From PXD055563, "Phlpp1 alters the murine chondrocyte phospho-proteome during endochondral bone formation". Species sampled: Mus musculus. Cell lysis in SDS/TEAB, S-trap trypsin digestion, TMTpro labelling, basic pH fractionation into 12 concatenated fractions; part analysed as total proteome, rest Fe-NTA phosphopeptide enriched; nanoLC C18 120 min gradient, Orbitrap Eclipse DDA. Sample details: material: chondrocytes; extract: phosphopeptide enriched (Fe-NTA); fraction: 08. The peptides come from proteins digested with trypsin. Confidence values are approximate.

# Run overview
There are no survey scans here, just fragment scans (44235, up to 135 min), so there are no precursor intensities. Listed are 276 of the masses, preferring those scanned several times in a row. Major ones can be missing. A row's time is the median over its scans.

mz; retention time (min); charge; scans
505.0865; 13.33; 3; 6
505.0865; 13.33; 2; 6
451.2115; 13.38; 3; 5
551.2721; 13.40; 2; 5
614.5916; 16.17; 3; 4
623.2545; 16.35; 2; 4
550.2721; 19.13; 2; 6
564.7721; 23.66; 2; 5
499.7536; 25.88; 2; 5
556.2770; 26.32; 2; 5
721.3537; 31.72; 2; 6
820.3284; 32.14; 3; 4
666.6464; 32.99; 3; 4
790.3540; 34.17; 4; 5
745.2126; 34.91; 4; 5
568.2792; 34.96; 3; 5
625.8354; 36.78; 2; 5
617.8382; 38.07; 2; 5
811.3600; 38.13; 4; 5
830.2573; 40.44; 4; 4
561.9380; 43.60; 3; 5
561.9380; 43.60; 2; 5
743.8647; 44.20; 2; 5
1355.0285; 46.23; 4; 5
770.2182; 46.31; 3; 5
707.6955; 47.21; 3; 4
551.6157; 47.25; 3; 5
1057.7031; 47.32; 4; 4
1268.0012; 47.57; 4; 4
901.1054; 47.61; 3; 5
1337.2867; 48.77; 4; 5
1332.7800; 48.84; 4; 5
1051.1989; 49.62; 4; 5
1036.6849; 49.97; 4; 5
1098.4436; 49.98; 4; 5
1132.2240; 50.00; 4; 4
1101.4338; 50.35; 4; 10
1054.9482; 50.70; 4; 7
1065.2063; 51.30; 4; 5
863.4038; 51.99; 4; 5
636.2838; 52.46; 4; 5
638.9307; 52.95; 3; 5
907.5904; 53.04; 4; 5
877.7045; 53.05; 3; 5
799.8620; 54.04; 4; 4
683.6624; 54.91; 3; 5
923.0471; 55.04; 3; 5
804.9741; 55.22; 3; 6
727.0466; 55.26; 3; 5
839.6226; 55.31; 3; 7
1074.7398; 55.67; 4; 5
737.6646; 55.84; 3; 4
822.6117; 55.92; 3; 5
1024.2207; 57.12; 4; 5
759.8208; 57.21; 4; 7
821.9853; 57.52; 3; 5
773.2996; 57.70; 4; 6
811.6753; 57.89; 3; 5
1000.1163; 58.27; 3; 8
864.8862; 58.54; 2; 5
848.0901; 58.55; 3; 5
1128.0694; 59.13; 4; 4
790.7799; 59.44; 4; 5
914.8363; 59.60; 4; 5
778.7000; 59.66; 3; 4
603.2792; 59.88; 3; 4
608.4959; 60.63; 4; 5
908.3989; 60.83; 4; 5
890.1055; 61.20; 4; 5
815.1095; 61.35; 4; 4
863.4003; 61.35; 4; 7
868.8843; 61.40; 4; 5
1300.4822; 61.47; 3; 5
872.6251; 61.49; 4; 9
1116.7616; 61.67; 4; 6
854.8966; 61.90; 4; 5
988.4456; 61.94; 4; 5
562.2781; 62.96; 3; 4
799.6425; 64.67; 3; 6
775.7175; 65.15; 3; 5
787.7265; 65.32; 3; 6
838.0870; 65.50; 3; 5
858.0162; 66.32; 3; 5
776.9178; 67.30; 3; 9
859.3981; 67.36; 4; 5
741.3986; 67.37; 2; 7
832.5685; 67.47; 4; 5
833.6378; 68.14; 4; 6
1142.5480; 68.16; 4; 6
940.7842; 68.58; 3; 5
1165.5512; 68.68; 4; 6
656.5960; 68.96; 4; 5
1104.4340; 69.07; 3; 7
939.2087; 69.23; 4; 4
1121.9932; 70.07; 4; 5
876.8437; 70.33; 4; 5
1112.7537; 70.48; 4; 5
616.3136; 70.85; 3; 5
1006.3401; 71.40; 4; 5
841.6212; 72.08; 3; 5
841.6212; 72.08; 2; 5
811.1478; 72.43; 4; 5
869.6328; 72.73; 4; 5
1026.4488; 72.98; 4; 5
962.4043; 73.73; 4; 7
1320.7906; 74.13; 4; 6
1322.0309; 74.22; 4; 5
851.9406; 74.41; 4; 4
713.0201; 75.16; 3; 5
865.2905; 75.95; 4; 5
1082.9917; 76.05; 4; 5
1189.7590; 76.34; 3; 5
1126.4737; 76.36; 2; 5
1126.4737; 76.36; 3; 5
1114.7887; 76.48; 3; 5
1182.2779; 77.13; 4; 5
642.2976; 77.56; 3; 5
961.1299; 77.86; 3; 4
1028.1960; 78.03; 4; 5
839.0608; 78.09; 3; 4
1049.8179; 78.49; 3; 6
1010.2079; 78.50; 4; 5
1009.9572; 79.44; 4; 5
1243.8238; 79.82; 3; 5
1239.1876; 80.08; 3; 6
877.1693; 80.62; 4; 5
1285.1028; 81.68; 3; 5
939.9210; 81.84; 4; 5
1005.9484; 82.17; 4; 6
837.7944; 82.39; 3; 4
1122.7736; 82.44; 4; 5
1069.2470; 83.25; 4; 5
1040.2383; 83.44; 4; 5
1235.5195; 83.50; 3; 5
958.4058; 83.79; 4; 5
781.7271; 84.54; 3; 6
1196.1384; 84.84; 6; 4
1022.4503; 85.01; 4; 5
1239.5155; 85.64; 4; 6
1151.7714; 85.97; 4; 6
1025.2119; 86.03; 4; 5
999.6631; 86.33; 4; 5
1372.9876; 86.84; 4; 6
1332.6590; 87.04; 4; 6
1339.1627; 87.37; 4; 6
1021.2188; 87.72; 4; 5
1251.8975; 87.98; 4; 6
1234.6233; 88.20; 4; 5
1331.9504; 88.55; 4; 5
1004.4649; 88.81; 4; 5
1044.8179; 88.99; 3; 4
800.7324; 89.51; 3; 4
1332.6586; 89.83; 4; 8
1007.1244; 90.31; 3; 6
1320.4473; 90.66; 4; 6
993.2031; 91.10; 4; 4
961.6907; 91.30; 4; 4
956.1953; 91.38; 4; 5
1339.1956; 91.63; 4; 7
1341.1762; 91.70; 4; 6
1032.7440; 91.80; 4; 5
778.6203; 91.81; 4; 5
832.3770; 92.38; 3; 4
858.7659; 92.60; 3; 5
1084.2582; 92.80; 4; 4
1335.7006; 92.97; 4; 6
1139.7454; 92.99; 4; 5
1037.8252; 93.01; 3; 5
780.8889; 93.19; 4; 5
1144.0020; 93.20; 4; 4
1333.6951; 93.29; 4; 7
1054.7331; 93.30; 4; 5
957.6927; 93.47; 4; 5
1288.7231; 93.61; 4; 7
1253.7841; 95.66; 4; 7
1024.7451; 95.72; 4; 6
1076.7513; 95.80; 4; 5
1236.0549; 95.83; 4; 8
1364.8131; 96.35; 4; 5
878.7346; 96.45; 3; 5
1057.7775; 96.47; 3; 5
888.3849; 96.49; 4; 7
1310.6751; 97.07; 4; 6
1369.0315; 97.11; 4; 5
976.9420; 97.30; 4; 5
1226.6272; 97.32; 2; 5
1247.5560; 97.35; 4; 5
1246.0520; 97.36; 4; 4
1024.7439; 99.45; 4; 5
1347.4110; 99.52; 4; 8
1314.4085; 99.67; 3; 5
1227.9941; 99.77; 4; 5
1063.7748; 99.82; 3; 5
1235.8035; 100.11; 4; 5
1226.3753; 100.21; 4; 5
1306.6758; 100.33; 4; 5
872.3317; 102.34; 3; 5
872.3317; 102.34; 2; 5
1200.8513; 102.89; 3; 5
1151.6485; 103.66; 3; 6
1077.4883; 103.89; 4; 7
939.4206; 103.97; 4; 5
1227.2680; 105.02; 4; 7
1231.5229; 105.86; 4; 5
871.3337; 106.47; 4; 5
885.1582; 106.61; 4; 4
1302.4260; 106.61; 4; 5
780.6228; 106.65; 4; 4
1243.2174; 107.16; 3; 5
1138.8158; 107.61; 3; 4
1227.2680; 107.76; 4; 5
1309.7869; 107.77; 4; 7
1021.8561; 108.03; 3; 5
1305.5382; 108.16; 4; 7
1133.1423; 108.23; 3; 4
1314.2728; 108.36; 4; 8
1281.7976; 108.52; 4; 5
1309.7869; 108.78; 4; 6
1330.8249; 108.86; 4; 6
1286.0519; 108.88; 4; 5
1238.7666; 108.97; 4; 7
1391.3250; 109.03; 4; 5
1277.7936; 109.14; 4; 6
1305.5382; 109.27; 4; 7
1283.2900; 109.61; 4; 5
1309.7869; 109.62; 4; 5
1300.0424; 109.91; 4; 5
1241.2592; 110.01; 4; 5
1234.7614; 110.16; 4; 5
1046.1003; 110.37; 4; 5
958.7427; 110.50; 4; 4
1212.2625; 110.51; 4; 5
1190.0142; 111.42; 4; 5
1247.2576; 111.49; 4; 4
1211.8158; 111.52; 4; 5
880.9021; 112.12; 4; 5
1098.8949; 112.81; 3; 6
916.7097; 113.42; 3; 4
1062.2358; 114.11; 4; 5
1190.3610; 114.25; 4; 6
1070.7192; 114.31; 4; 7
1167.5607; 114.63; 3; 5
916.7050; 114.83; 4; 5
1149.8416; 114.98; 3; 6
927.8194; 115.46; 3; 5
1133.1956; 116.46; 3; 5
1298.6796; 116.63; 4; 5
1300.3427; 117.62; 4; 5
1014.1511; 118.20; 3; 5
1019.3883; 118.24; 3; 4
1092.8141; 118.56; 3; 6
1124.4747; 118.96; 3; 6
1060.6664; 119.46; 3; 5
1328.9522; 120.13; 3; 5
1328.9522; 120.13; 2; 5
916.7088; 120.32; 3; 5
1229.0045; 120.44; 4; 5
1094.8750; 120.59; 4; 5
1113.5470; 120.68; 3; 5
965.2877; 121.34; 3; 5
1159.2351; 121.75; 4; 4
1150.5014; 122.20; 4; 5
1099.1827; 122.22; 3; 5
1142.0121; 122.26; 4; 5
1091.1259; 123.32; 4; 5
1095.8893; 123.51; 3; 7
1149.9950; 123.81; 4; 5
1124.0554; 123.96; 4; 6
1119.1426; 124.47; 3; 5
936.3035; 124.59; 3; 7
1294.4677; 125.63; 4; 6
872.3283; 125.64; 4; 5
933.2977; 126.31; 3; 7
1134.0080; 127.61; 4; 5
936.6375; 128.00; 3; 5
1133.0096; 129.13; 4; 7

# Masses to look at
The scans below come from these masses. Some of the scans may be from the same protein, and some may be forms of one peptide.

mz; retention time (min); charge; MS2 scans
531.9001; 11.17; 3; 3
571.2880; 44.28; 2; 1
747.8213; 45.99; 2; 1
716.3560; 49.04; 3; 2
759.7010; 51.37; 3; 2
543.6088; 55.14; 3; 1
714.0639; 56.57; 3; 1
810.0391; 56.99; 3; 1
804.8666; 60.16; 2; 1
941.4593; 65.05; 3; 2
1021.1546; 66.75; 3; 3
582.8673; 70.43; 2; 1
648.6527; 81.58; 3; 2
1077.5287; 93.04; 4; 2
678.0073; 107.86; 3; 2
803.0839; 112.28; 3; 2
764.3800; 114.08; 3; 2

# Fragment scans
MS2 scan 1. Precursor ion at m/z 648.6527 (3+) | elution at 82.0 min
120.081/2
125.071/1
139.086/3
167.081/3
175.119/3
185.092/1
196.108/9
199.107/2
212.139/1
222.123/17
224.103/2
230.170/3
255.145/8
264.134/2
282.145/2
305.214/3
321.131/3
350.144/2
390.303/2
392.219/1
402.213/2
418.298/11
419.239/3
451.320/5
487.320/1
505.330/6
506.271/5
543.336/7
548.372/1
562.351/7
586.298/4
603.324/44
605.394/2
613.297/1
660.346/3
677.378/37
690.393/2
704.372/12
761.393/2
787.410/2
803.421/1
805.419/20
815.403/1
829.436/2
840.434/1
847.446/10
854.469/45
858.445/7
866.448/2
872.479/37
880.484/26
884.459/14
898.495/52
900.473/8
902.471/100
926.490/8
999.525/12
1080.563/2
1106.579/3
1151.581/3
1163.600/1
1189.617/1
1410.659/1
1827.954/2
Match: [TMTpro]-LSGDTS[Phospho]PPTTPSFPR
Conf.: strong
Protein: Lethal(3)malignant brain tumor-like protein 3 (L3mbtl3, Q8BLB7)
Explained peaks: 175.119 (y1 +R), 419.239 (y3 +FP), 506.271 (y4 +S), 603.324 (y5 +P), 704.372 (y6 +T), 805.419 (y7 +T), 902.471 (y8 +P), 999.525 (y9 +P), 418.298 (b1 +[TMTpro]-L), 505.330 (b2 +S), 562.351 (b3 +G), 677.378 (b4 +D), 255.145 (y2-NH3), 402.213 (y3-NH3), 586.298 (y5-NH3), 787.410 (y7-H2O), 884.459 (y8-H2O), 487.320 (b2-H2O), 847.446 (b6-H3PO4), 390.303 (a1), 167.081 (int PS-H2O), 185.092 (int PS), 199.107 (int PT), 120.081 (imm. F), 305.214 (intact tag)

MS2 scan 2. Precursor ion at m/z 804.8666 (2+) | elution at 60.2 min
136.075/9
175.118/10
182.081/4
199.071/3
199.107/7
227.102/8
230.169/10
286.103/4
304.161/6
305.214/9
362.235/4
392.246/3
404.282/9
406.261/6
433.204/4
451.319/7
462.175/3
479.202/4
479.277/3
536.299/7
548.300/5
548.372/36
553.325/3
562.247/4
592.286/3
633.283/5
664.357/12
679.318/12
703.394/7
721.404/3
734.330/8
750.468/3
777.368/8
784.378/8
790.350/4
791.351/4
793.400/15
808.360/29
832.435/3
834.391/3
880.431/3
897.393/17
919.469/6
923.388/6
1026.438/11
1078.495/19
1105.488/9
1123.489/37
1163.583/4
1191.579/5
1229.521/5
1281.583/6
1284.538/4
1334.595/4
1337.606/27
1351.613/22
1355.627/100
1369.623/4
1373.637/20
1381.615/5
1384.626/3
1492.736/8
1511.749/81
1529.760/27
Match: [TMTpro]-TLS[Phospho]DESLC[Carbamidomethyl]SGR
Conf.: strong
Protein: Signal-induced proliferation-associated 1-like protein 3 (Sipa1l3, G3X9J0)
Explained peaks: 175.118 (y1 +R), 479.202 (y4 +C[Carbamidomethyl]SG), 592.286 (y5 +L), 679.318 (y6 +S), 808.360 (y7 +E), 923.388 (y8 +D), 406.261 (b1 +[TMTpro]-T), 462.175 (y4-NH3), 790.350 (y7-H2O), 1105.488 (y10-H3PO4), 703.394 (b4-H3PO4), 832.435 (b5-H3PO4), 919.469 (b6-H3PO4), 305.214 (intact tag)

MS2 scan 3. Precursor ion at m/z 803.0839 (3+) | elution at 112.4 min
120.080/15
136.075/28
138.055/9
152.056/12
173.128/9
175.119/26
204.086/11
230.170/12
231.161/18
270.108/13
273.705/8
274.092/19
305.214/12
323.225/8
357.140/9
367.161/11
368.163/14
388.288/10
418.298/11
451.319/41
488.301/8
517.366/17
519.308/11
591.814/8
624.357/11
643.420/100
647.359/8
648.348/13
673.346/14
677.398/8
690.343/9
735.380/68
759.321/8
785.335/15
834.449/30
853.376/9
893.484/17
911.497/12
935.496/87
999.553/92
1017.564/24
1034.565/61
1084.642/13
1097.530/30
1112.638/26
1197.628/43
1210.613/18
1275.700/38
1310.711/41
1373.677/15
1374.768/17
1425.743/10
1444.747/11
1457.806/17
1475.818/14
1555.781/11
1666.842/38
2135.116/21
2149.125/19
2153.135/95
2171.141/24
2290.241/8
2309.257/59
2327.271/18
Match: [TMTpro]-RLS[Phospho]PGSDIYVTVSSMALAR
Conf.: very strong
Protein: Signal-induced proliferation-associated 1-like protein 1 (Sipa1l1, Q8C0T5)
Explained peaks: 175.119 (y1 +R), 648.348 (y6), 735.380 (y7 +S), 834.449 (y8 +V), 935.496 (y9 +T), 1034.565 (y10 +V), 1197.628 (y11 +Y), 1310.711 (y12 +I), 1425.743 (y13 +D), 1666.842 (y16 +PGS), 231.161 (b1 2+ +[TMTpro]-R), 1097.530 (b7), 1210.613 (b8 +I), 1373.677 (b9 +Y), 643.420 (b3-H3PO4), 999.553 (b7-H3PO4), 1112.638 (b8-H3PO4), 1275.700 (b9-H3PO4), 1374.768 (b10-H3PO4), 1475.818 (b11-H3PO4), 1555.781 (b11-H2O), 357.140 (int PGSD), 136.075 (imm. Y), 305.214 (intact tag)

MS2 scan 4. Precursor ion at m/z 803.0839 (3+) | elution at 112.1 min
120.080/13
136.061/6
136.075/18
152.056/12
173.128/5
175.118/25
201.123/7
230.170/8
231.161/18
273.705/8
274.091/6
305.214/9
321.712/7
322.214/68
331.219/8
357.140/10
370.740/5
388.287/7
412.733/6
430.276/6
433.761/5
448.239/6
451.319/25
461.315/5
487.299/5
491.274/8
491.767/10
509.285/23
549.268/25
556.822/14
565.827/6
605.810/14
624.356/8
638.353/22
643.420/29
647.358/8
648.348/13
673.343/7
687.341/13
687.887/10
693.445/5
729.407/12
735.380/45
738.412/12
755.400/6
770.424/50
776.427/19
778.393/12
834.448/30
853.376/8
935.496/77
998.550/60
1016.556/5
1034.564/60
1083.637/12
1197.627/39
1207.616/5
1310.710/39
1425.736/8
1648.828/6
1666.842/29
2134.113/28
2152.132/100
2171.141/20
Same precursor as scan 3 and at about the same time. Shared peaks include that scan's y7, y8, y9, y10, y11, y12, y13 and y16.
Match: [TMTpro]-RLS[Phospho]PGSDIYVTVSSMALAR
Conf.: very strong
Protein: Signal-induced proliferation-associated 1-like protein 1 (Sipa1l1, Q8C0T5)
Explained peaks: 175.118 (y1 +R), 430.276 (y4 +ALA), 648.348 (y6 +SM), 735.380 (y7 +S), 834.448 (y8 +V), 935.496 (y9 +T), 1034.564 (y10 +V), 1197.627 (y11 +Y), 1310.710 (y12 +I), 1425.736 (y13 +D), 1666.842 (y16 +PGS), 461.315 (b1 +[TMTpro]-R), 231.161 (b1 2+), 448.239 (b5 2+), 549.268 (b7 2+ +SD), 605.810 (b8 2+ +I), 687.341 (b9 2+ +Y), 1016.556 (y10-H2O), 1648.828 (y16-H2O), 643.420 (b3-H3PO4), 322.214 (b3-H3PO4 2+), 370.740 (b4-H3PO4 2+), 556.822 (b8-H3PO4 2+), 638.353 (b9-H3PO4 2+), 687.887 (b10-H3PO4 2+), 738.412 (b11-H3PO4 2+), 778.393 (b11-H2O 2+), 770.424 (prec-H3PO4 3+), 173.128 (int VT-CO), 201.123 (int VT), 357.140 (int PGSD), 136.075 (imm. Y), 305.214 (intact tag)

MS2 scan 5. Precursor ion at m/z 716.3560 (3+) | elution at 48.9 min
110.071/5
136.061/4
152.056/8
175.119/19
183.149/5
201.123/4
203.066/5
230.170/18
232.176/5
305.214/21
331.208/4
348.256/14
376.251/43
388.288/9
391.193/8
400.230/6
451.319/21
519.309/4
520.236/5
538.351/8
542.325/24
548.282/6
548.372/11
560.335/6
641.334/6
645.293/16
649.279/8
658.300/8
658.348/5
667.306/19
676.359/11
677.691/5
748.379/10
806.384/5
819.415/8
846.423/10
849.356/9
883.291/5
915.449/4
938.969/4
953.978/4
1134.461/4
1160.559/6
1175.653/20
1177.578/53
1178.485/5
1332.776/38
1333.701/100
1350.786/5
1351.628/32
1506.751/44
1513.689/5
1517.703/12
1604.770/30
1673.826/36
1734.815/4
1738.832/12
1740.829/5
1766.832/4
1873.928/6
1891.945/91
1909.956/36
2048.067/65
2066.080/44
Match: [TMTpro]-APS[Phospho]PEK[TMTpro]AEEESER
Conf.: very strong
Protein: Asparagine synthetase [glutamine-hydrolyzing] (Asns, Q61024)
Explained peaks: 175.119 (y1 +R), 391.193 (y3 +SE), 520.236 (y4 +E), 649.279 (y5 +E), 849.356 (y7 +AE), 641.334 (y8 2+ +K[TMTpro]), 376.251 (b1 +[TMTpro]-A), 1673.826 (y12-H3PO4), 542.325 (b3-H3PO4), 348.256 (a1), 305.214 (intact tag)

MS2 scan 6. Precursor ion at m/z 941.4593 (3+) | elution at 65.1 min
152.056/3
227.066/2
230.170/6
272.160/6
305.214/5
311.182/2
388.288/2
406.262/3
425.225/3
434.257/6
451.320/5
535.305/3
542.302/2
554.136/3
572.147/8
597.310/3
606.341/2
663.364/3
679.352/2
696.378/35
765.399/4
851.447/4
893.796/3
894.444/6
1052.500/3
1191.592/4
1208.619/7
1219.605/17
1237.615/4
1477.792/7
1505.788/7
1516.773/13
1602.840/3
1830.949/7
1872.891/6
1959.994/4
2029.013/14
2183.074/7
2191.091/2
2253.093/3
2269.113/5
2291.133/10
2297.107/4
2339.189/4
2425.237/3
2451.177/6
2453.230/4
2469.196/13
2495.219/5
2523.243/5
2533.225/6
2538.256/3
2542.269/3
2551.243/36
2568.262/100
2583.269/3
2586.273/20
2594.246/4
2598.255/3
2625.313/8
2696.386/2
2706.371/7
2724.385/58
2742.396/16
Match: [TMTpro]-ETAGSTNSRPSIPVEES[Phospho]PGRNPGV
Conf.: very strong
Protein: Metal transporter CNNM3 (Cnnm3, Q32NY4)
Explained peaks: 272.160 (y3 +PGV), 542.302 (y5 +RN), 696.378 (y7 +PG), 434.257 (b1 +[TMTpro]-E), 535.305 (b2 +T), 606.341 (b3 +A), 663.364 (b4 +G), 851.447 (b6 +ST), 1208.619 (b9 +NSR), 1505.788 (b12 +PSI), 1602.840 (b13 +P), 1830.949 (b15 +VE), 1959.994 (b16 +E), 679.352 (y7-NH3), 765.399 (y8-H3PO4), 894.444 (y9-H3PO4), 1219.605 (y12-H3PO4), 1516.773 (y15-H3PO4), 2291.133 (y23-H3PO4), 1191.592 (b9-NH3), 2029.013 (b17-H3PO4), 2183.074 (b19-H3PO4), 2339.189 (b20-H3PO4), 2453.230 (b21-H3PO4), 406.262 (a1), 1477.792 (a12), 311.182 (int PGR), 425.225 (int PGRN), 305.214 (intact tag)

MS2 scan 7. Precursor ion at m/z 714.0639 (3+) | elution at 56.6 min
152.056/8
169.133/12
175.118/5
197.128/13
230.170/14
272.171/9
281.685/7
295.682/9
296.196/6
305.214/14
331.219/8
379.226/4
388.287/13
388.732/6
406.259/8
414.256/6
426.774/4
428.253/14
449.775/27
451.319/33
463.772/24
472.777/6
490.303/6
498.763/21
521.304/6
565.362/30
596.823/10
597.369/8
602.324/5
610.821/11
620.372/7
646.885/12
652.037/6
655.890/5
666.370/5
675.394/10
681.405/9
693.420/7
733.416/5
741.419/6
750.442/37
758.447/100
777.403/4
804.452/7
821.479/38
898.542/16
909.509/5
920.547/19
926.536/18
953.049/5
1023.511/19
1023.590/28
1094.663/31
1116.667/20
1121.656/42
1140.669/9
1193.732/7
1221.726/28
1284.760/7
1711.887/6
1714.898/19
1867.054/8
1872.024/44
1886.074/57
Match: [TMTpro]-REVS[Phospho]PAPVVAGQNK[TMTpro]
Conf.: very strong
Protein: Signal-induced proliferation-associated 1-like protein 3 (Sipa1l3, G3X9J0)
Explained peaks: 451.319 (y1 +K[TMTpro]), 565.362 (y2 +N), 693.420 (y3 +Q), 750.442 (y4 +G), 821.479 (y5 +A), 920.547 (y6 +V), 1116.667 (y8 +PV), 1284.760 (y10 +PA), 295.682 (b2 2+ +[TMTpro]-RE), 610.821 (b8 2+), 733.416 (y4-NH3), 804.452 (y5-NH3), 758.447 (b4-H3PO4), 428.253 (b5-H3PO4 2+), 926.536 (b6-H3PO4), 463.772 (b6-H3PO4 2+), 1023.590 (b7-H3PO4), 1221.726 (b9-H3PO4), 646.885 (b10-H3PO4 2+), 675.394 (b11-H3PO4 2+), 681.405 (prec-H3PO4 3+), 169.133 (int PV-CO), 197.128 (int PV), 296.196 (int PVV), 305.214 (intact tag)

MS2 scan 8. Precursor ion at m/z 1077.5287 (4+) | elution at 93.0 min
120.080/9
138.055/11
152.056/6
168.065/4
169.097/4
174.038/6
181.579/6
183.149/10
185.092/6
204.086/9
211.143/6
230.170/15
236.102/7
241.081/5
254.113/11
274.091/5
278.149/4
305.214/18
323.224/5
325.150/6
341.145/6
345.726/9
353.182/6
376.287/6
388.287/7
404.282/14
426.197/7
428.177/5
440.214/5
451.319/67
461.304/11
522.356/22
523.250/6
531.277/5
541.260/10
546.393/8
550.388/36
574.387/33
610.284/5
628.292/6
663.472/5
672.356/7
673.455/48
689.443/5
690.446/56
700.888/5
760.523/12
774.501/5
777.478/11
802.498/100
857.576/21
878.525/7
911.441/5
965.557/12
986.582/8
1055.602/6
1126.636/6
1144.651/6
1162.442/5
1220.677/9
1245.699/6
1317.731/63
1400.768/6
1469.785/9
Match: [TMTpro]-VGIVEPSSATSGDSDDAAPSSSSILSST[Phospho]PPSASTSPAAK[TMTpro]
Conf.: weak
Protein: Phosphofurin acidic cluster sorting protein 2 (Pacs2, Q3V3Q7), if the peptide is right
Explained peaks: 451.319 (y1 +K[TMTpro]), 522.356 (y2 +A), 690.446 (y4 +PA), 345.726 (y4 2+), 777.478 (y5 +S), 878.525 (y6 +T), 965.557 (y7 +S), 1220.677 (y10 +PSA), 1317.731 (y11 +P), 404.282 (b1 +[TMTpro]-V), 461.304 (b2 +G), 574.387 (b3 +I), 673.455 (b4 +V), 802.498 (b5 +E), 986.582 (b7 +PS), 1144.651 (b9 +SA), 1245.699 (b10 +T), 1400.768 (y12-H3PO4), 700.888 (y12-H3PO4 2+), 1055.602 (b8-H2O), 1126.636 (b9-H2O), 376.287 (a1), 546.393 (a3), 774.501 (a5), 169.097 (int AP), 185.092 (int PS), 353.182 (int PPSA), 440.214 (int PPSAS), 541.260 (int PPSAST), 305.214 (intact tag)

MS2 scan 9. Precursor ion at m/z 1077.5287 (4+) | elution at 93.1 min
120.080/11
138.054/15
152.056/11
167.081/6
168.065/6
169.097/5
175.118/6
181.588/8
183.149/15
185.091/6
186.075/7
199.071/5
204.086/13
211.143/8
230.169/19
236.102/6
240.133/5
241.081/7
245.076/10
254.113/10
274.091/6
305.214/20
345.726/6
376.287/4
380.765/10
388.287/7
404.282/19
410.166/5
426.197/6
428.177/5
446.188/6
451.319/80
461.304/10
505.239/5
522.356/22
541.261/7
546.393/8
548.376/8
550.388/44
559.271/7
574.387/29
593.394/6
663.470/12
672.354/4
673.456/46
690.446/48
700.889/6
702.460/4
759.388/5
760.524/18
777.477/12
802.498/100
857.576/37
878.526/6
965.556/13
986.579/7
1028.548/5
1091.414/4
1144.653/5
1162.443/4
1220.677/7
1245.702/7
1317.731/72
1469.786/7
Match: [TMTpro]-VGIVEPSSATSGDSDDAAPSSSSILSST[Phospho]PPSASTSPAAK[TMTpro]
Conf.: very weak
Not ruled out: [TMTpro]-VGIVEPSSATS[Phospho]GDSDDAAPSSSSILSSTPPSASTSPAAK[TMTpro], very weak; [TMTpro]-VGIVEPSSATSGDS[Phospho]DDAAPSSSSILSSTPPSASTSPAAK[TMTpro], very weak; [TMTpro]-VGIVEPSSATSGDSDDAAPS[Phospho]SSSILSSTPPSASTSPAAK[TMTpro], very weak
Localization is not certain.
Protein: Phosphofurin acidic cluster sorting protein 2 (Pacs2, Q3V3Q7), if the peptide is right
Explained peaks (first sequence): 451.319 (y1 +K[TMTpro]), 522.356 (y2 +A), 593.394 (y3 +A), 690.446 (y4 +P), 345.726 (y4 2+), 777.477 (y5 +S), 878.526 (y6 +T), 965.556 (y7 +S), 1220.677 (y10 +PSA), 1317.731 (y11 +P), 404.282 (b1 +[TMTpro]-V), 461.304 (b2 +G), 574.387 (b3 +I), 673.456 (b4 +V), 802.498 (b5 +E), 986.579 (b7 +PS), 1144.653 (b9 +SA), 1245.702 (b10 +T), 700.889 (y12-H3PO4 2+), 376.287 (a1), 546.393 (a3), 167.081 (int PS-H2O), 169.097 (int AP), 185.091 (int PS), 240.133 (int AAP), 446.188 (int PSSSS), 541.261 (int PPSAST), 559.271 (int PSSSSI), 305.214 (intact tag)

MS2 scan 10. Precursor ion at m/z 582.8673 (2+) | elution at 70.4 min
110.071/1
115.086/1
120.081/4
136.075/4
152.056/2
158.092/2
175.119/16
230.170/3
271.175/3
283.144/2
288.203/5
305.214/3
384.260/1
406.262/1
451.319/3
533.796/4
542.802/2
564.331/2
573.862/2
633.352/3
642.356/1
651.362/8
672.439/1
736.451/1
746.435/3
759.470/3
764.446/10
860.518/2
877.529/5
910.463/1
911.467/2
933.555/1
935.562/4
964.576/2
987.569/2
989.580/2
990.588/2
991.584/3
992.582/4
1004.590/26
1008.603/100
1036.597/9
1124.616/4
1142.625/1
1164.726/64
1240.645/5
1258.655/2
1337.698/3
Match: [TMTpro]-TSASIILR
Conf.: very strong
Protein: T-complex protein 1 subunit alpha (Tcp1, P11983)
Explained peaks: 175.119 (y1 +R), 288.203 (y2 +L), 672.439 (y6), 759.470 (y7 +S), 406.262 (b1 +[TMTpro]-T), 564.331 (b3 +SA), 651.362 (b4 +S), 764.446 (b5 +I), 877.529 (b6 +I), 158.092 (y1-NH3), 271.175 (y2-NH3), 384.260 (y3-NH3), 633.352 (b4-H2O), 746.435 (b5-H2O), 736.451 (a5), 573.862 (prec-H2O 2+), 1164.726 (prec), 305.214 (intact tag)

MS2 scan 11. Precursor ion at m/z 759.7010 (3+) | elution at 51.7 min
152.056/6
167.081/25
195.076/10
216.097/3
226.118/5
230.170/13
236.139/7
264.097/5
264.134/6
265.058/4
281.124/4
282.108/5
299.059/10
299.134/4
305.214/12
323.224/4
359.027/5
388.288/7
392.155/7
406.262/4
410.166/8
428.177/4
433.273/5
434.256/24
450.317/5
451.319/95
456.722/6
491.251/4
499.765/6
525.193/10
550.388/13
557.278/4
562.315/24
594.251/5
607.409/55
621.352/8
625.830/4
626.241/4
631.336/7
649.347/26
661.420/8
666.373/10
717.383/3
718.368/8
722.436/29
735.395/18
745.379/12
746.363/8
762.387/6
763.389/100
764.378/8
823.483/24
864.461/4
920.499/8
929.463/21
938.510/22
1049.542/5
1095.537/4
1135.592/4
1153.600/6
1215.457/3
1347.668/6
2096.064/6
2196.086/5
Match: [TMTpro]-EQSNPS[Phospho]PSQDTDGVK[TMTpro]
Conf.: very strong
Protein: Signal-induced proliferation-associated 1-like protein 3 (Sipa1l3, G3X9J0)
Explained peaks: 451.319 (y1 +K[TMTpro]), 550.388 (y2 +V), 607.409 (y3 +G), 722.436 (y4 +D), 823.483 (y5 +T), 938.510 (y6 +D), 1153.600 (y8 +SQ), 625.830 (y9 2+ +P), 434.256 (b1 +[TMTpro]-E), 562.315 (b2 +Q), 649.347 (b3 +S), 763.389 (b4 +N), 920.499 (y6-H2O), 1049.542 (y7-NH3), 1135.592 (y8-H2O), 631.336 (b3-H2O), 745.379 (b4-H2O), 746.363 (b4-NH3), 929.463 (b6-H3PO4), 406.262 (a1), 621.352 (a3), 735.395 (a4), 216.097 (int QS), 265.058 (int PS[Phospho]), 281.124 (int SNP-H2O), 299.134 (int SNP), 428.177 (int PSQD), 305.214 (intact tag)

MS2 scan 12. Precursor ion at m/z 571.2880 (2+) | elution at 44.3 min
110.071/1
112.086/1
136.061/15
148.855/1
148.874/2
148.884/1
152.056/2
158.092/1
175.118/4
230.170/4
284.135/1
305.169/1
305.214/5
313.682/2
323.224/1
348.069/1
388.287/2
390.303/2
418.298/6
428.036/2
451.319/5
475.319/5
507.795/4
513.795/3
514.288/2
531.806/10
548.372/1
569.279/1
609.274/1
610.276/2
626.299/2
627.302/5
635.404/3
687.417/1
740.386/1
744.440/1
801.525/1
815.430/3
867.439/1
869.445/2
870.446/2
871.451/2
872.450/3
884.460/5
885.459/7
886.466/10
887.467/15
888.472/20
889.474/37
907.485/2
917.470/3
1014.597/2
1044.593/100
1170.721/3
Match: [TMTpro]-LGPGGGGS[Phospho]R
Conf.: strong
Protein: Transmembrane protein 11, mitochondrial (Tmem11, Q8BK08)
Explained peaks: 175.118 (y1 +R), 418.298 (b1 +[TMTpro]-L), 475.319 (b2 +G), 158.092 (y1-NH3), 569.279 (y7-H3PO4), 626.299 (y8-H3PO4), 390.303 (a1), 112.086 (imm. R-NH3), 305.214 (intact tag)

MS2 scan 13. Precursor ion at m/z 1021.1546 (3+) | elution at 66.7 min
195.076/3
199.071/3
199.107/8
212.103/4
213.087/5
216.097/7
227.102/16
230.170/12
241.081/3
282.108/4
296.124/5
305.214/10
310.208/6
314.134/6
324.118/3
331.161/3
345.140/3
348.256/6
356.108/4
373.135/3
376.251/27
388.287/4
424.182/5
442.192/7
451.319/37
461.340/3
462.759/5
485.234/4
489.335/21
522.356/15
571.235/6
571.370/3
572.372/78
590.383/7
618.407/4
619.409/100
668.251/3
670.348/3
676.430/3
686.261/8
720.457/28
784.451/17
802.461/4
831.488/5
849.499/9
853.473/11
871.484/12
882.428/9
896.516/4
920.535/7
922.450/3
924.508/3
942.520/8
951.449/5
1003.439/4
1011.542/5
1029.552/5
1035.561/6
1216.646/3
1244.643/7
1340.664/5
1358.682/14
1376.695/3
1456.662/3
Match: [TMTpro]-ALT[Phospho]PDSASSGANPESQEDAETPAK[TMTpro]
Conf.: very strong
Protein: Pleckstrin homology domain-containing family O member 2 (Plekho2, Q8K124)
Explained peaks: 451.319 (y1 +K[TMTpro]), 522.356 (y2 +A), 619.409 (y3 +P), 310.208 (y3 2+), 720.457 (y4 +T), 849.499 (y5 +E), 920.535 (y6 +A), 1035.561 (y7 +D), 376.251 (b1 +[TMTpro]-A), 489.335 (b2 +L), 670.348 (b3 +T[Phospho]), 882.428 (b5 +PD), 1456.662 (b12), 831.488 (y5-H2O), 572.372 (b3-H3PO4), 784.451 (b5-H3PO4), 871.484 (b6-H3PO4), 951.449 (b6-H2O), 942.520 (b7-H3PO4), 1029.552 (b8-H3PO4), 1244.643 (b11-H3PO4), 1358.682 (b12-H3PO4), 348.256 (a1), 461.340 (a2), 199.107 (int TP), 212.103 (int NP), 213.087 (int PD), 216.097 (int SQ), 227.102 (int PE), 296.124 (int PES-H2O), 314.134 (int PES), 345.140 (int ESQ), 373.135 (int QED), 442.192 (int PESQ), 571.235 (int PESQE), 686.261 (int PESQED), 305.214 (intact tag)

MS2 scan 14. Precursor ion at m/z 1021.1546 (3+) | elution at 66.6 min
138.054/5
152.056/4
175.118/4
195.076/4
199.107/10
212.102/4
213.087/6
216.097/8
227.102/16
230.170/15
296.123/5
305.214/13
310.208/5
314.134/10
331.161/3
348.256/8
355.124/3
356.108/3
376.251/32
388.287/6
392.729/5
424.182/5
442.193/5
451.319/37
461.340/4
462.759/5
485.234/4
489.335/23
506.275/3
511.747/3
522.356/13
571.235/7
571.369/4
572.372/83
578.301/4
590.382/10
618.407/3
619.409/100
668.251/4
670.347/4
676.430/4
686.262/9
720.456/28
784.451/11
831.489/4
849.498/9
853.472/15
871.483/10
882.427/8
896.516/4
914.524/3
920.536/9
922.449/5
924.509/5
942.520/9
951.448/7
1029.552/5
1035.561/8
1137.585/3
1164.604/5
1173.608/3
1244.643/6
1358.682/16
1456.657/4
Same precursor as scan 13 and at about the same time. The peaks in common include scan 13's y1, y2, y3, y3 2+, y4, y5, y6 and y7.
Match: [TMTpro]-ALT[Phospho]PDSASSGANPESQEDAETPAK[TMTpro]
Conf.: very strong
Protein: Pleckstrin homology domain-containing family O member 2 (Plekho2, Q8K124)
Explained peaks: 451.319 (y1 +K[TMTpro]), 522.356 (y2 +A), 619.409 (y3 +P), 310.208 (y3 2+), 720.456 (y4 +T), 849.498 (y5 +E), 920.536 (y6 +A), 1035.561 (y7 +D), 1164.604 (y8 +E), 376.251 (b1 +[TMTpro]-A), 489.335 (b2 +L), 670.347 (b3 +T[Phospho]), 882.427 (b5 +PD), 1456.657 (b12), 831.489 (y5-H2O), 572.372 (b3-H3PO4), 784.451 (b5-H3PO4), 871.483 (b6-H3PO4), 951.448 (b6-H2O), 942.520 (b7-H3PO4), 1029.552 (b8-H3PO4), 1173.608 (b10-H3PO4), 1244.643 (b11-H3PO4), 1358.682 (b12-H3PO4), 348.256 (a1), 461.340 (a2), 199.107 (int TP), 212.102 (int NP), 213.087 (int PD), 216.097 (int SQ), 227.102 (int PE), 296.123 (int PES-H2O), 314.134 (int PES), 442.193 (int PESQ), 571.235 (int PESQE), 686.262 (int PESQED), 305.214 (intact tag)

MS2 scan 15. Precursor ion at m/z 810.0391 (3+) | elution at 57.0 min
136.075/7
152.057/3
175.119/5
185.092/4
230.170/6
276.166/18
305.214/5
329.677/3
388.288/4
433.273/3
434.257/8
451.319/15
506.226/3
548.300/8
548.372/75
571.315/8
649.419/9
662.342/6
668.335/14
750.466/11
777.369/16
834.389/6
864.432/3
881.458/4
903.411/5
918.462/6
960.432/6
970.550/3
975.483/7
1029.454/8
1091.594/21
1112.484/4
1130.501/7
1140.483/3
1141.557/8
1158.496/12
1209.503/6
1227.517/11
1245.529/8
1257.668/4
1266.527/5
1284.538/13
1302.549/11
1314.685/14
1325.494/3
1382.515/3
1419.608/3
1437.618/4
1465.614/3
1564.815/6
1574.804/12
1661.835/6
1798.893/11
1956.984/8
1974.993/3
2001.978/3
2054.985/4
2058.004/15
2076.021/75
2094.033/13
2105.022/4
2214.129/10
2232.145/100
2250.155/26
Match: [TMTpro]-EHSPYGPS[Phospho]PLGRPPS[Phospho]ETR
Conf.: strong
Protein: Melanoma inhibitory activity protein 2 (Mia2, Q91ZV0)
Explained peaks: 175.119 (y1 +R), 276.166 (y2 +T), 434.257 (b1 +[TMTpro]-E), 571.315 (b2 +H), 329.677 (b3 2+ +S), 918.462 (b5 +PY), 975.483 (b6 +G), 668.335 (y6-H3PO4), 881.458 (y8-H3PO4), 1091.594 (y10-H3PO4), 1141.557 (b8-H3PO4), 1564.815 (b12-H3PO4), 136.075 (imm. Y), 305.214 (intact tag)

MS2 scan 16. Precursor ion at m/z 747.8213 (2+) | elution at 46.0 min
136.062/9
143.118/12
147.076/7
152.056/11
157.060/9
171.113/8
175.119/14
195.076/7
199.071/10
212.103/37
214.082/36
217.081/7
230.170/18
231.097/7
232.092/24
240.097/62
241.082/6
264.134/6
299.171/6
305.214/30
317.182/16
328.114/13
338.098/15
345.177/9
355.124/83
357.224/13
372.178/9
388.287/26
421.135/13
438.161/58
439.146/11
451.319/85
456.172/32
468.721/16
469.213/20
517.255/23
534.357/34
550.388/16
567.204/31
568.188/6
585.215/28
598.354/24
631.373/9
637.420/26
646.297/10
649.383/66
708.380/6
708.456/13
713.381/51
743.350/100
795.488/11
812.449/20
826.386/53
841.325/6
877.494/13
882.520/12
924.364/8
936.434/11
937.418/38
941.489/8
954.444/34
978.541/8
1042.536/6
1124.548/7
Match: [Acetyl]-S[Phospho]QDTEVDM[Oxidation]K[TMTpro]
Conf.: strong
Protein: Amino acid transporter heavy chain SLC3A2 (Slc3a2, P10852)
Explained peaks: 451.319 (y1 +K[TMTpro]), 598.354 (y2 +M[Oxidation]), 713.381 (y3 +D), 812.449 (y4 +V), 941.489 (y5 +E), 1042.536 (y6 +T), 534.357 (y2-CH4SO), 649.383 (y3-CH4SO), 877.494 (y5-CH4SO), 978.541 (y6-CH4SO), 240.097 (b2-H3PO4), 355.124 (b3-H3PO4), 456.172 (b4-H3PO4), 585.215 (b5-H3PO4), 305.214 (intact tag)

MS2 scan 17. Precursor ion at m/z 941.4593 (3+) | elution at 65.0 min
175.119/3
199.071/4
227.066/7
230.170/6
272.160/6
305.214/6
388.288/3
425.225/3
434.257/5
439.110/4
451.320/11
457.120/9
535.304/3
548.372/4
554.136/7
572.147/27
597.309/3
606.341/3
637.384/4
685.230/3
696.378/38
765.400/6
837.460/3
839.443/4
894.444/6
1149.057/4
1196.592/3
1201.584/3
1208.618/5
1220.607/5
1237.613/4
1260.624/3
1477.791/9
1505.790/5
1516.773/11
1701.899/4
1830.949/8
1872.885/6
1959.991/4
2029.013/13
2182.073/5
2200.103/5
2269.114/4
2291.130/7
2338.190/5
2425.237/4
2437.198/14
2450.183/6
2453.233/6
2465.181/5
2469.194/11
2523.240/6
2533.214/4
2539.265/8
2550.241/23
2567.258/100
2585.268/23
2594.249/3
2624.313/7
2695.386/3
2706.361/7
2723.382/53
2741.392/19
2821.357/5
Same precursor as scan 6 and at about the same time. The peaks in common include scan 6's b2, b3, b9, b12, b15, b16, y3 and y7.
Match: [TMTpro]-ETAGSTNSRPSIPVEES[Phospho]PGRNPGV
Conf.: very strong
Protein: Metal transporter CNNM3 (Cnnm3, Q32NY4)
Explained peaks: 272.160 (y3 +PGV), 696.378 (y7), 434.257 (b1 +[TMTpro]-E), 535.304 (b2 +T), 606.341 (b3 +A), 1208.618 (b9), 1505.790 (b12 +PSI), 1701.899 (b14 +PV), 1830.949 (b15 +E), 1959.991 (b16 +E), 765.400 (y8-H3PO4), 894.444 (y9-H3PO4), 1516.773 (y15-H3PO4), 2291.130 (y23-H3PO4), 2029.013 (b17-H3PO4), 2453.233 (b21-H3PO4), 2533.214 (b21-H2O), 1477.791 (a12), 425.225 (int PGRN), 305.214 (intact tag)

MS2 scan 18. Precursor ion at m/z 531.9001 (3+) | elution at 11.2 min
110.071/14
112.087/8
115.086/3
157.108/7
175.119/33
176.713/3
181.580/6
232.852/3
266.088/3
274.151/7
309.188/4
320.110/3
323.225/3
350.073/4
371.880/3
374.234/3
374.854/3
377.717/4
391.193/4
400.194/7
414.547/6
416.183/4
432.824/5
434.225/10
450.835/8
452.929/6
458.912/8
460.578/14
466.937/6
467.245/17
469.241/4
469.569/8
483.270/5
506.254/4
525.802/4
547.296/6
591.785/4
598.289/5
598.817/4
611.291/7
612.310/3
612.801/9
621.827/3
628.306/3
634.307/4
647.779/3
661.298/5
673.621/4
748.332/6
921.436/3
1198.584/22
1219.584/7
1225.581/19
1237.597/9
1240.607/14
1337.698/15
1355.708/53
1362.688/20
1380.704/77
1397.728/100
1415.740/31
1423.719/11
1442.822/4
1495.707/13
Match: [TMTpro]-S[Phospho]RS[Phospho]HDRSER
Conf.: strong
Protein: Luc7-like protein 3 (Luc7l3, Q5SUF2)
Explained peaks: 175.119 (y1 +R), 391.193 (y3 +SE), 547.296 (y4 +R), 274.151 (y4 2+), 400.194 (y6 2+ +HD), 157.108 (y1-H2O), 611.291 (b2-NH3), 661.298 (b8-H3PO4 2+), 110.071 (imm. H), 112.087 (imm. R-NH3)

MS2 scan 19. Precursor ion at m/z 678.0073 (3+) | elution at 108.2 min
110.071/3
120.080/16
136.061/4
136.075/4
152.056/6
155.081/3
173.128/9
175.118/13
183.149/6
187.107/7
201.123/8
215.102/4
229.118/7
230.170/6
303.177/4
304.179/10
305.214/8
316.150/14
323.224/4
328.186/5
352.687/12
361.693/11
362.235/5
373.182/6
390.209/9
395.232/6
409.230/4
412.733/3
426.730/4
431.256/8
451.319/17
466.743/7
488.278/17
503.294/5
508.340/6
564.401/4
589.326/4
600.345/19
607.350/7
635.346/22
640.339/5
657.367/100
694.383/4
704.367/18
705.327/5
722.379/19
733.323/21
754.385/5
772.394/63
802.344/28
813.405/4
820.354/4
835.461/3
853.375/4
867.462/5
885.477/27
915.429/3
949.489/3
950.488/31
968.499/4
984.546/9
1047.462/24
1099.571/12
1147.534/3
Match: [TMTpro]-GS[Phospho]GFSLDVIDGPISQR
Conf.: very strong
Protein: Signal-induced proliferation-associated 1-like protein 1 (Sipa1l1, Q8C0T5)
Explained peaks: 175.118 (y1 +R), 303.177 (y2 +Q), 390.209 (y3 +S), 503.294 (y4 +I), 600.345 (y5 +P), 657.367 (y6 +G), 772.394 (y7 +D), 885.477 (y8 +I), 984.546 (y9 +V), 1099.571 (y10 +D), 362.235 (b1 +[TMTpro]-G), 733.323 (b4 +S[Phospho]GF), 820.354 (b5 +S), 1147.534 (b8 +LDV), 373.182 (y3-NH3), 640.339 (y6-NH3), 754.385 (y7-H2O), 867.462 (y8-H2O), 431.256 (b2-H3PO4), 488.278 (b3-H3PO4), 635.346 (b4-H3PO4), 722.379 (b5-H3PO4), 802.344 (b5-H2O), 835.461 (b6-H3PO4), 915.429 (b6-H2O), 950.488 (b7-H3PO4), 705.327 (a4), 155.081 (int GP), 173.128 (int SL-CO), 187.107 (int DV-CO), 201.123 (int SL), 215.102 (int DV), 229.118 (int LD), 316.150 (int SLD), 328.186 (int LDV), 120.080 (imm. F), 305.214 (intact tag)

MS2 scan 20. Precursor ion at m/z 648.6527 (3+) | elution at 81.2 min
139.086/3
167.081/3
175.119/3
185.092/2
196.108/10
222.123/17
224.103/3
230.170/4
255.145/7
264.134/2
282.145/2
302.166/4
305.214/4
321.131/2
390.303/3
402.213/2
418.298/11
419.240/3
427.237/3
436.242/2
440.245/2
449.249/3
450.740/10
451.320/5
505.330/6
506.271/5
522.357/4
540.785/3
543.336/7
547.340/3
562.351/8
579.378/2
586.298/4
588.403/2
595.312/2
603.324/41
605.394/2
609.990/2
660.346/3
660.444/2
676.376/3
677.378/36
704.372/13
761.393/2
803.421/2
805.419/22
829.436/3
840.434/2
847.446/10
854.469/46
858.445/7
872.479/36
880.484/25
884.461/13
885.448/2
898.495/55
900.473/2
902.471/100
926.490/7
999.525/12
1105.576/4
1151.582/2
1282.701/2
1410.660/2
The same precursor as scan 1. Shared peaks include scan 1's y1, y3, y4, y5, y6, y7, y8 and y9.
Match: [TMTpro]-LSGDTS[Phospho]PPTTPSFPR
Conf.: strong
Protein: Lethal(3)malignant brain tumor-like protein 3 (L3mbtl3, Q8BLB7)
Explained peaks: 175.119 (y1 +R), 419.240 (y3 +FP), 506.271 (y4 +S), 603.324 (y5 +P), 302.166 (y5 2+), 704.372 (y6 +T), 805.419 (y7 +T), 902.471 (y8 +P), 999.525 (y9 +P), 418.298 (b1 +[TMTpro]-L), 505.330 (b2 +S), 562.351 (b3 +G), 677.378 (b4 +D), 255.145 (y2-NH3), 402.213 (y3-NH3), 586.298 (y5-NH3), 884.461 (y8-H2O), 885.448 (y8-NH3), 847.446 (b6-H3PO4), 390.303 (a1), 167.081 (int PS-H2O), 185.092 (int PS), 305.214 (intact tag)

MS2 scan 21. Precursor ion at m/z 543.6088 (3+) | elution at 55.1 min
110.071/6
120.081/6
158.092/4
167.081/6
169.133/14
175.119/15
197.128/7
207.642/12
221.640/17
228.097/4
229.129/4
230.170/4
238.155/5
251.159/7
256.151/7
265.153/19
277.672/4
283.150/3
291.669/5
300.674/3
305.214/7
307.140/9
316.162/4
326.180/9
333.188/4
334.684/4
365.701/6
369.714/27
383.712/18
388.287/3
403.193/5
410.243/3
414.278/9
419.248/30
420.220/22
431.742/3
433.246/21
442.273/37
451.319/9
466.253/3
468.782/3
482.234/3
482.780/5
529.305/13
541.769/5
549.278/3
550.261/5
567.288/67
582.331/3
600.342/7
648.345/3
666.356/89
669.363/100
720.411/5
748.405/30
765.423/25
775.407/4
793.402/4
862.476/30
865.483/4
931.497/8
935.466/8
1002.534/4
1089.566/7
Match: [TMTpro]-HSAS[Phospho]PVVFSSAR
Conf.: very strong
Protein: Signal-induced proliferation-associated 1-like protein 1 (Sipa1l1, Q8C0T5)
Explained peaks: 175.119 (y1 +R), 333.188 (y3 +SA), 420.220 (y4 +S), 567.288 (y5 +F), 666.356 (y6 +V), 765.423 (y7 +V), 862.476 (y8 +P), 431.742 (y8 2+), 442.273 (b1 +[TMTpro]-H), 221.640 (b1 2+), 529.305 (b2 +S), 265.153 (b2 2+), 600.342 (b3 +A), 300.674 (b3 2+), 482.234 (b6 2+ +S[Phospho]PV), 158.092 (y1-NH3), 229.129 (y2-NH3), 316.162 (y3-NH3), 403.193 (y4-NH3), 549.278 (y5-H2O), 550.261 (y5-NH3), 648.345 (y6-H2O), 748.405 (y7-NH3), 931.497 (y9-H3PO4), 466.253 (y9-H3PO4 2+), 1002.534 (y10-H3PO4), 1089.566 (y11-H3PO4), 256.151 (b2-H2O 2+), 582.331 (b3-H2O), 291.669 (b3-H2O 2+), 669.363 (b4-H3PO4), 383.712 (b5-H3PO4 2+), 865.483 (b6-H3PO4), 433.246 (b6-H3PO4 2+), 482.780 (b7-H3PO4 2+), 414.278 (a1), 169.133 (int PV-CO), 197.128 (int PV), 110.071 (imm. H), 120.081 (imm. F), 305.214 (intact tag)

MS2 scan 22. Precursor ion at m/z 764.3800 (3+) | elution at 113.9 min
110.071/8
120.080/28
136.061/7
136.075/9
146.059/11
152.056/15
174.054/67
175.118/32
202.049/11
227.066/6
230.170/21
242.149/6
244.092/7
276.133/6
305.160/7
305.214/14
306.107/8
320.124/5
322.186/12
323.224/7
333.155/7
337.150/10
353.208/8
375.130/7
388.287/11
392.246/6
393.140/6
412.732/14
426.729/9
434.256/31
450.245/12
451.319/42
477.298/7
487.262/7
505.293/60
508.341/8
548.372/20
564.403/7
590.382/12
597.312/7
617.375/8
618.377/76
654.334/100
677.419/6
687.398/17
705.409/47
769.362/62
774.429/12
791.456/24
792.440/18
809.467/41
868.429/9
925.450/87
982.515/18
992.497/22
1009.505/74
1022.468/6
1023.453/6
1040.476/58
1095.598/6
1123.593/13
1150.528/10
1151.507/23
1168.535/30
Match: [TMTpro]-EALSSW[Dioxidation]LQDGVDGFQFR
Conf.: strong
Protein: Amino acid transporter heavy chain SLC3A2 (Slc3a2, P10852)
Explained peaks: 175.118 (y1 +R), 322.186 (y2 +F), 450.245 (y3 +Q), 597.312 (y4 +F), 654.334 (y5 +G), 769.362 (y6 +D), 868.429 (y7 +V), 925.450 (y8 +G), 1040.476 (y9 +D), 1168.535 (y10 +Q), 434.256 (b1 +[TMTpro]-E), 505.293 (b2 +A), 618.377 (b3 +L), 705.409 (b4 +S), 792.440 (b5 +S), 1123.593 (b7 +W[Dioxidation]L), 305.160 (y2-NH3), 1022.468 (y9-H2O), 1023.453 (y9-NH3), 1150.528 (y10-H2O), 1151.507 (y10-NH3), 687.398 (b4-H2O), 774.429 (b5-H2O), 992.497 (b6-H2O), 477.298 (a2), 590.382 (a3), 677.419 (a4), 1095.598 (a7), 242.149 (int LQ), 244.092 (int QD), 276.133 (int FQ), 306.107 (int SW[Dioxidation]), 320.124 (int DGF), 333.155 (int GFQ), 375.130 (int SSW[Dioxidation]-H2O), 393.140 (int SSW[Dioxidation]), 120.080 (imm. F), 305.214 (intact tag)

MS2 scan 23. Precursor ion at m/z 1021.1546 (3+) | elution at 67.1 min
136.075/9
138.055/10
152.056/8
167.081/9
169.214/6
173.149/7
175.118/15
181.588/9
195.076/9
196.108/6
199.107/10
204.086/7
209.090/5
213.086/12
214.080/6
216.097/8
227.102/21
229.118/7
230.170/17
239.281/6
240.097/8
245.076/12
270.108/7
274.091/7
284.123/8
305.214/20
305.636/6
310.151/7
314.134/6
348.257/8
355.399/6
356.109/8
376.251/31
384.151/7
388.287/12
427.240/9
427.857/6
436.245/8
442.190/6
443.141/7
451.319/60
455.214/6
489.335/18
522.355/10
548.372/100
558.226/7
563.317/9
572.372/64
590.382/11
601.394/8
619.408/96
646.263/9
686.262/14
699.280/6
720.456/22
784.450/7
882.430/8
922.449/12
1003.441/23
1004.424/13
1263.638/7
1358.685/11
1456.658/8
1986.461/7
The same precursor as scan 13 and at about the same time. Recurring here: that scan's b1, b2, b5, b12, y1, y2, y3 and y4.
Match: [TMTpro]-ALT[Phospho]PDSASSGANPESQEDAETPAK[TMTpro]
Conf.: strong
Protein: Pleckstrin homology domain-containing family O member 2 (Plekho2, Q8K124)
Explained peaks: 451.319 (y1 +K[TMTpro]), 522.355 (y2 +A), 619.408 (y3 +P), 720.456 (y4 +T), 376.251 (b1 +[TMTpro]-A), 489.335 (b2 +L), 882.430 (b5 +T[Phospho]PD), 1456.658 (b12), 601.394 (y3-H2O), 572.372 (b3-H3PO4), 784.450 (b5-H3PO4), 1358.685 (b12-H3PO4), 348.257 (a1), 216.097 (int SGA), 314.134 (int PES), 442.190 (int PESQ), 686.262 (int PESQED), 305.214 (intact tag)

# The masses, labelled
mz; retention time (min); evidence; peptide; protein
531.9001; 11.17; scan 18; [TMTpro]-S[Phospho]RS[Phospho]HDRSER; Luc7l3
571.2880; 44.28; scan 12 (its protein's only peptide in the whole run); [TMTpro]-LGPGGGGS[Phospho]R; Tmem11 (rests on one peptide)
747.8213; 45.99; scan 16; [Acetyl]-S[Phospho]QDTEVDM[Oxidation]K[TMTpro]; Slc3a2
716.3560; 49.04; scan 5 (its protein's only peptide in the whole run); [TMTpro]-APS[Phospho]PEK[TMTpro]AEEESER; Asns (rests on one peptide)
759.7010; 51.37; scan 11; [TMTpro]-EQSNPS[Phospho]PSQDTDGVK[TMTpro]; Sipa1l3
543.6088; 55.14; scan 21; [TMTpro]-HSAS[Phospho]PVVFSSAR; Sipa1l1
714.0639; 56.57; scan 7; [TMTpro]-REVS[Phospho]PAPVVAGQNK[TMTpro]; Sipa1l3
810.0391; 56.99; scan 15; [TMTpro]-EHSPYGPS[Phospho]PLGRPPS[Phospho]ETR; Mia2
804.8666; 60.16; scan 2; [TMTpro]-TLS[Phospho]DESLC[Carbamidomethyl]SGR; Sipa1l3
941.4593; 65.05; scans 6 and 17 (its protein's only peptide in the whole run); [TMTpro]-ETAGSTNSRPSIPVEES[Phospho]PGRNPGV; Cnnm3 (rests on one peptide)
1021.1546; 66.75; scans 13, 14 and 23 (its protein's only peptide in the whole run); [TMTpro]-ALT[Phospho]PDSASSGANPESQEDAETPAK[TMTpro]; Plekho2 (rests on one peptide)
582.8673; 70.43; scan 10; [TMTpro]-TSASIILR; Tcp1
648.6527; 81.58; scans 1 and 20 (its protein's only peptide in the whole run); [TMTpro]-LSGDTS[Phospho]PPTTPSFPR; L3mbtl3 (rests on one peptide)
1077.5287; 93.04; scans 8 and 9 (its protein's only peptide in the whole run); [TMTpro]-VGIVEPSSATSGDSDDAAPSSSSILSST[Phospho]PPSASTSPAAK[TMTpro] (uncertain); Pacs2, if the peptide is right (rests on one peptide)
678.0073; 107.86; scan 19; [TMTpro]-GS[Phospho]GFSLDVIDGPISQR; Sipa1l1
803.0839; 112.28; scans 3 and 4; [TMTpro]-RLS[Phospho]PGSDIYVTVSSMALAR; Sipa1l1
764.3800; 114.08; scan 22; [TMTpro]-EALSSW[Dioxidation]LQDGVDGFQFR; Slc3a2

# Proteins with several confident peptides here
- Scans 2, 7 and 11: 3 peptides of Signal-induced proliferation-associated 1-like protein 3 (Sipa1l3, G3X9J0). These scans cover residues 89-103, 1355-1368 and 1536-1546 of its 1776 residues.
- Scans 3, 4, 19 and 21: 3 peptides of Signal-induced proliferation-associated 1-like protein 1 (Sipa1l1, Q8C0T5). These scans cover residues 254-269, 1125-1143 and 1409-1420 of its 1782 residues.
- Scans 16 and 22: 2 peptides of Amino acid transporter heavy chain SLC3A2 (Slc3a2, P10852). These scans cover residues 2-10 and 226-242 of its 526 residues.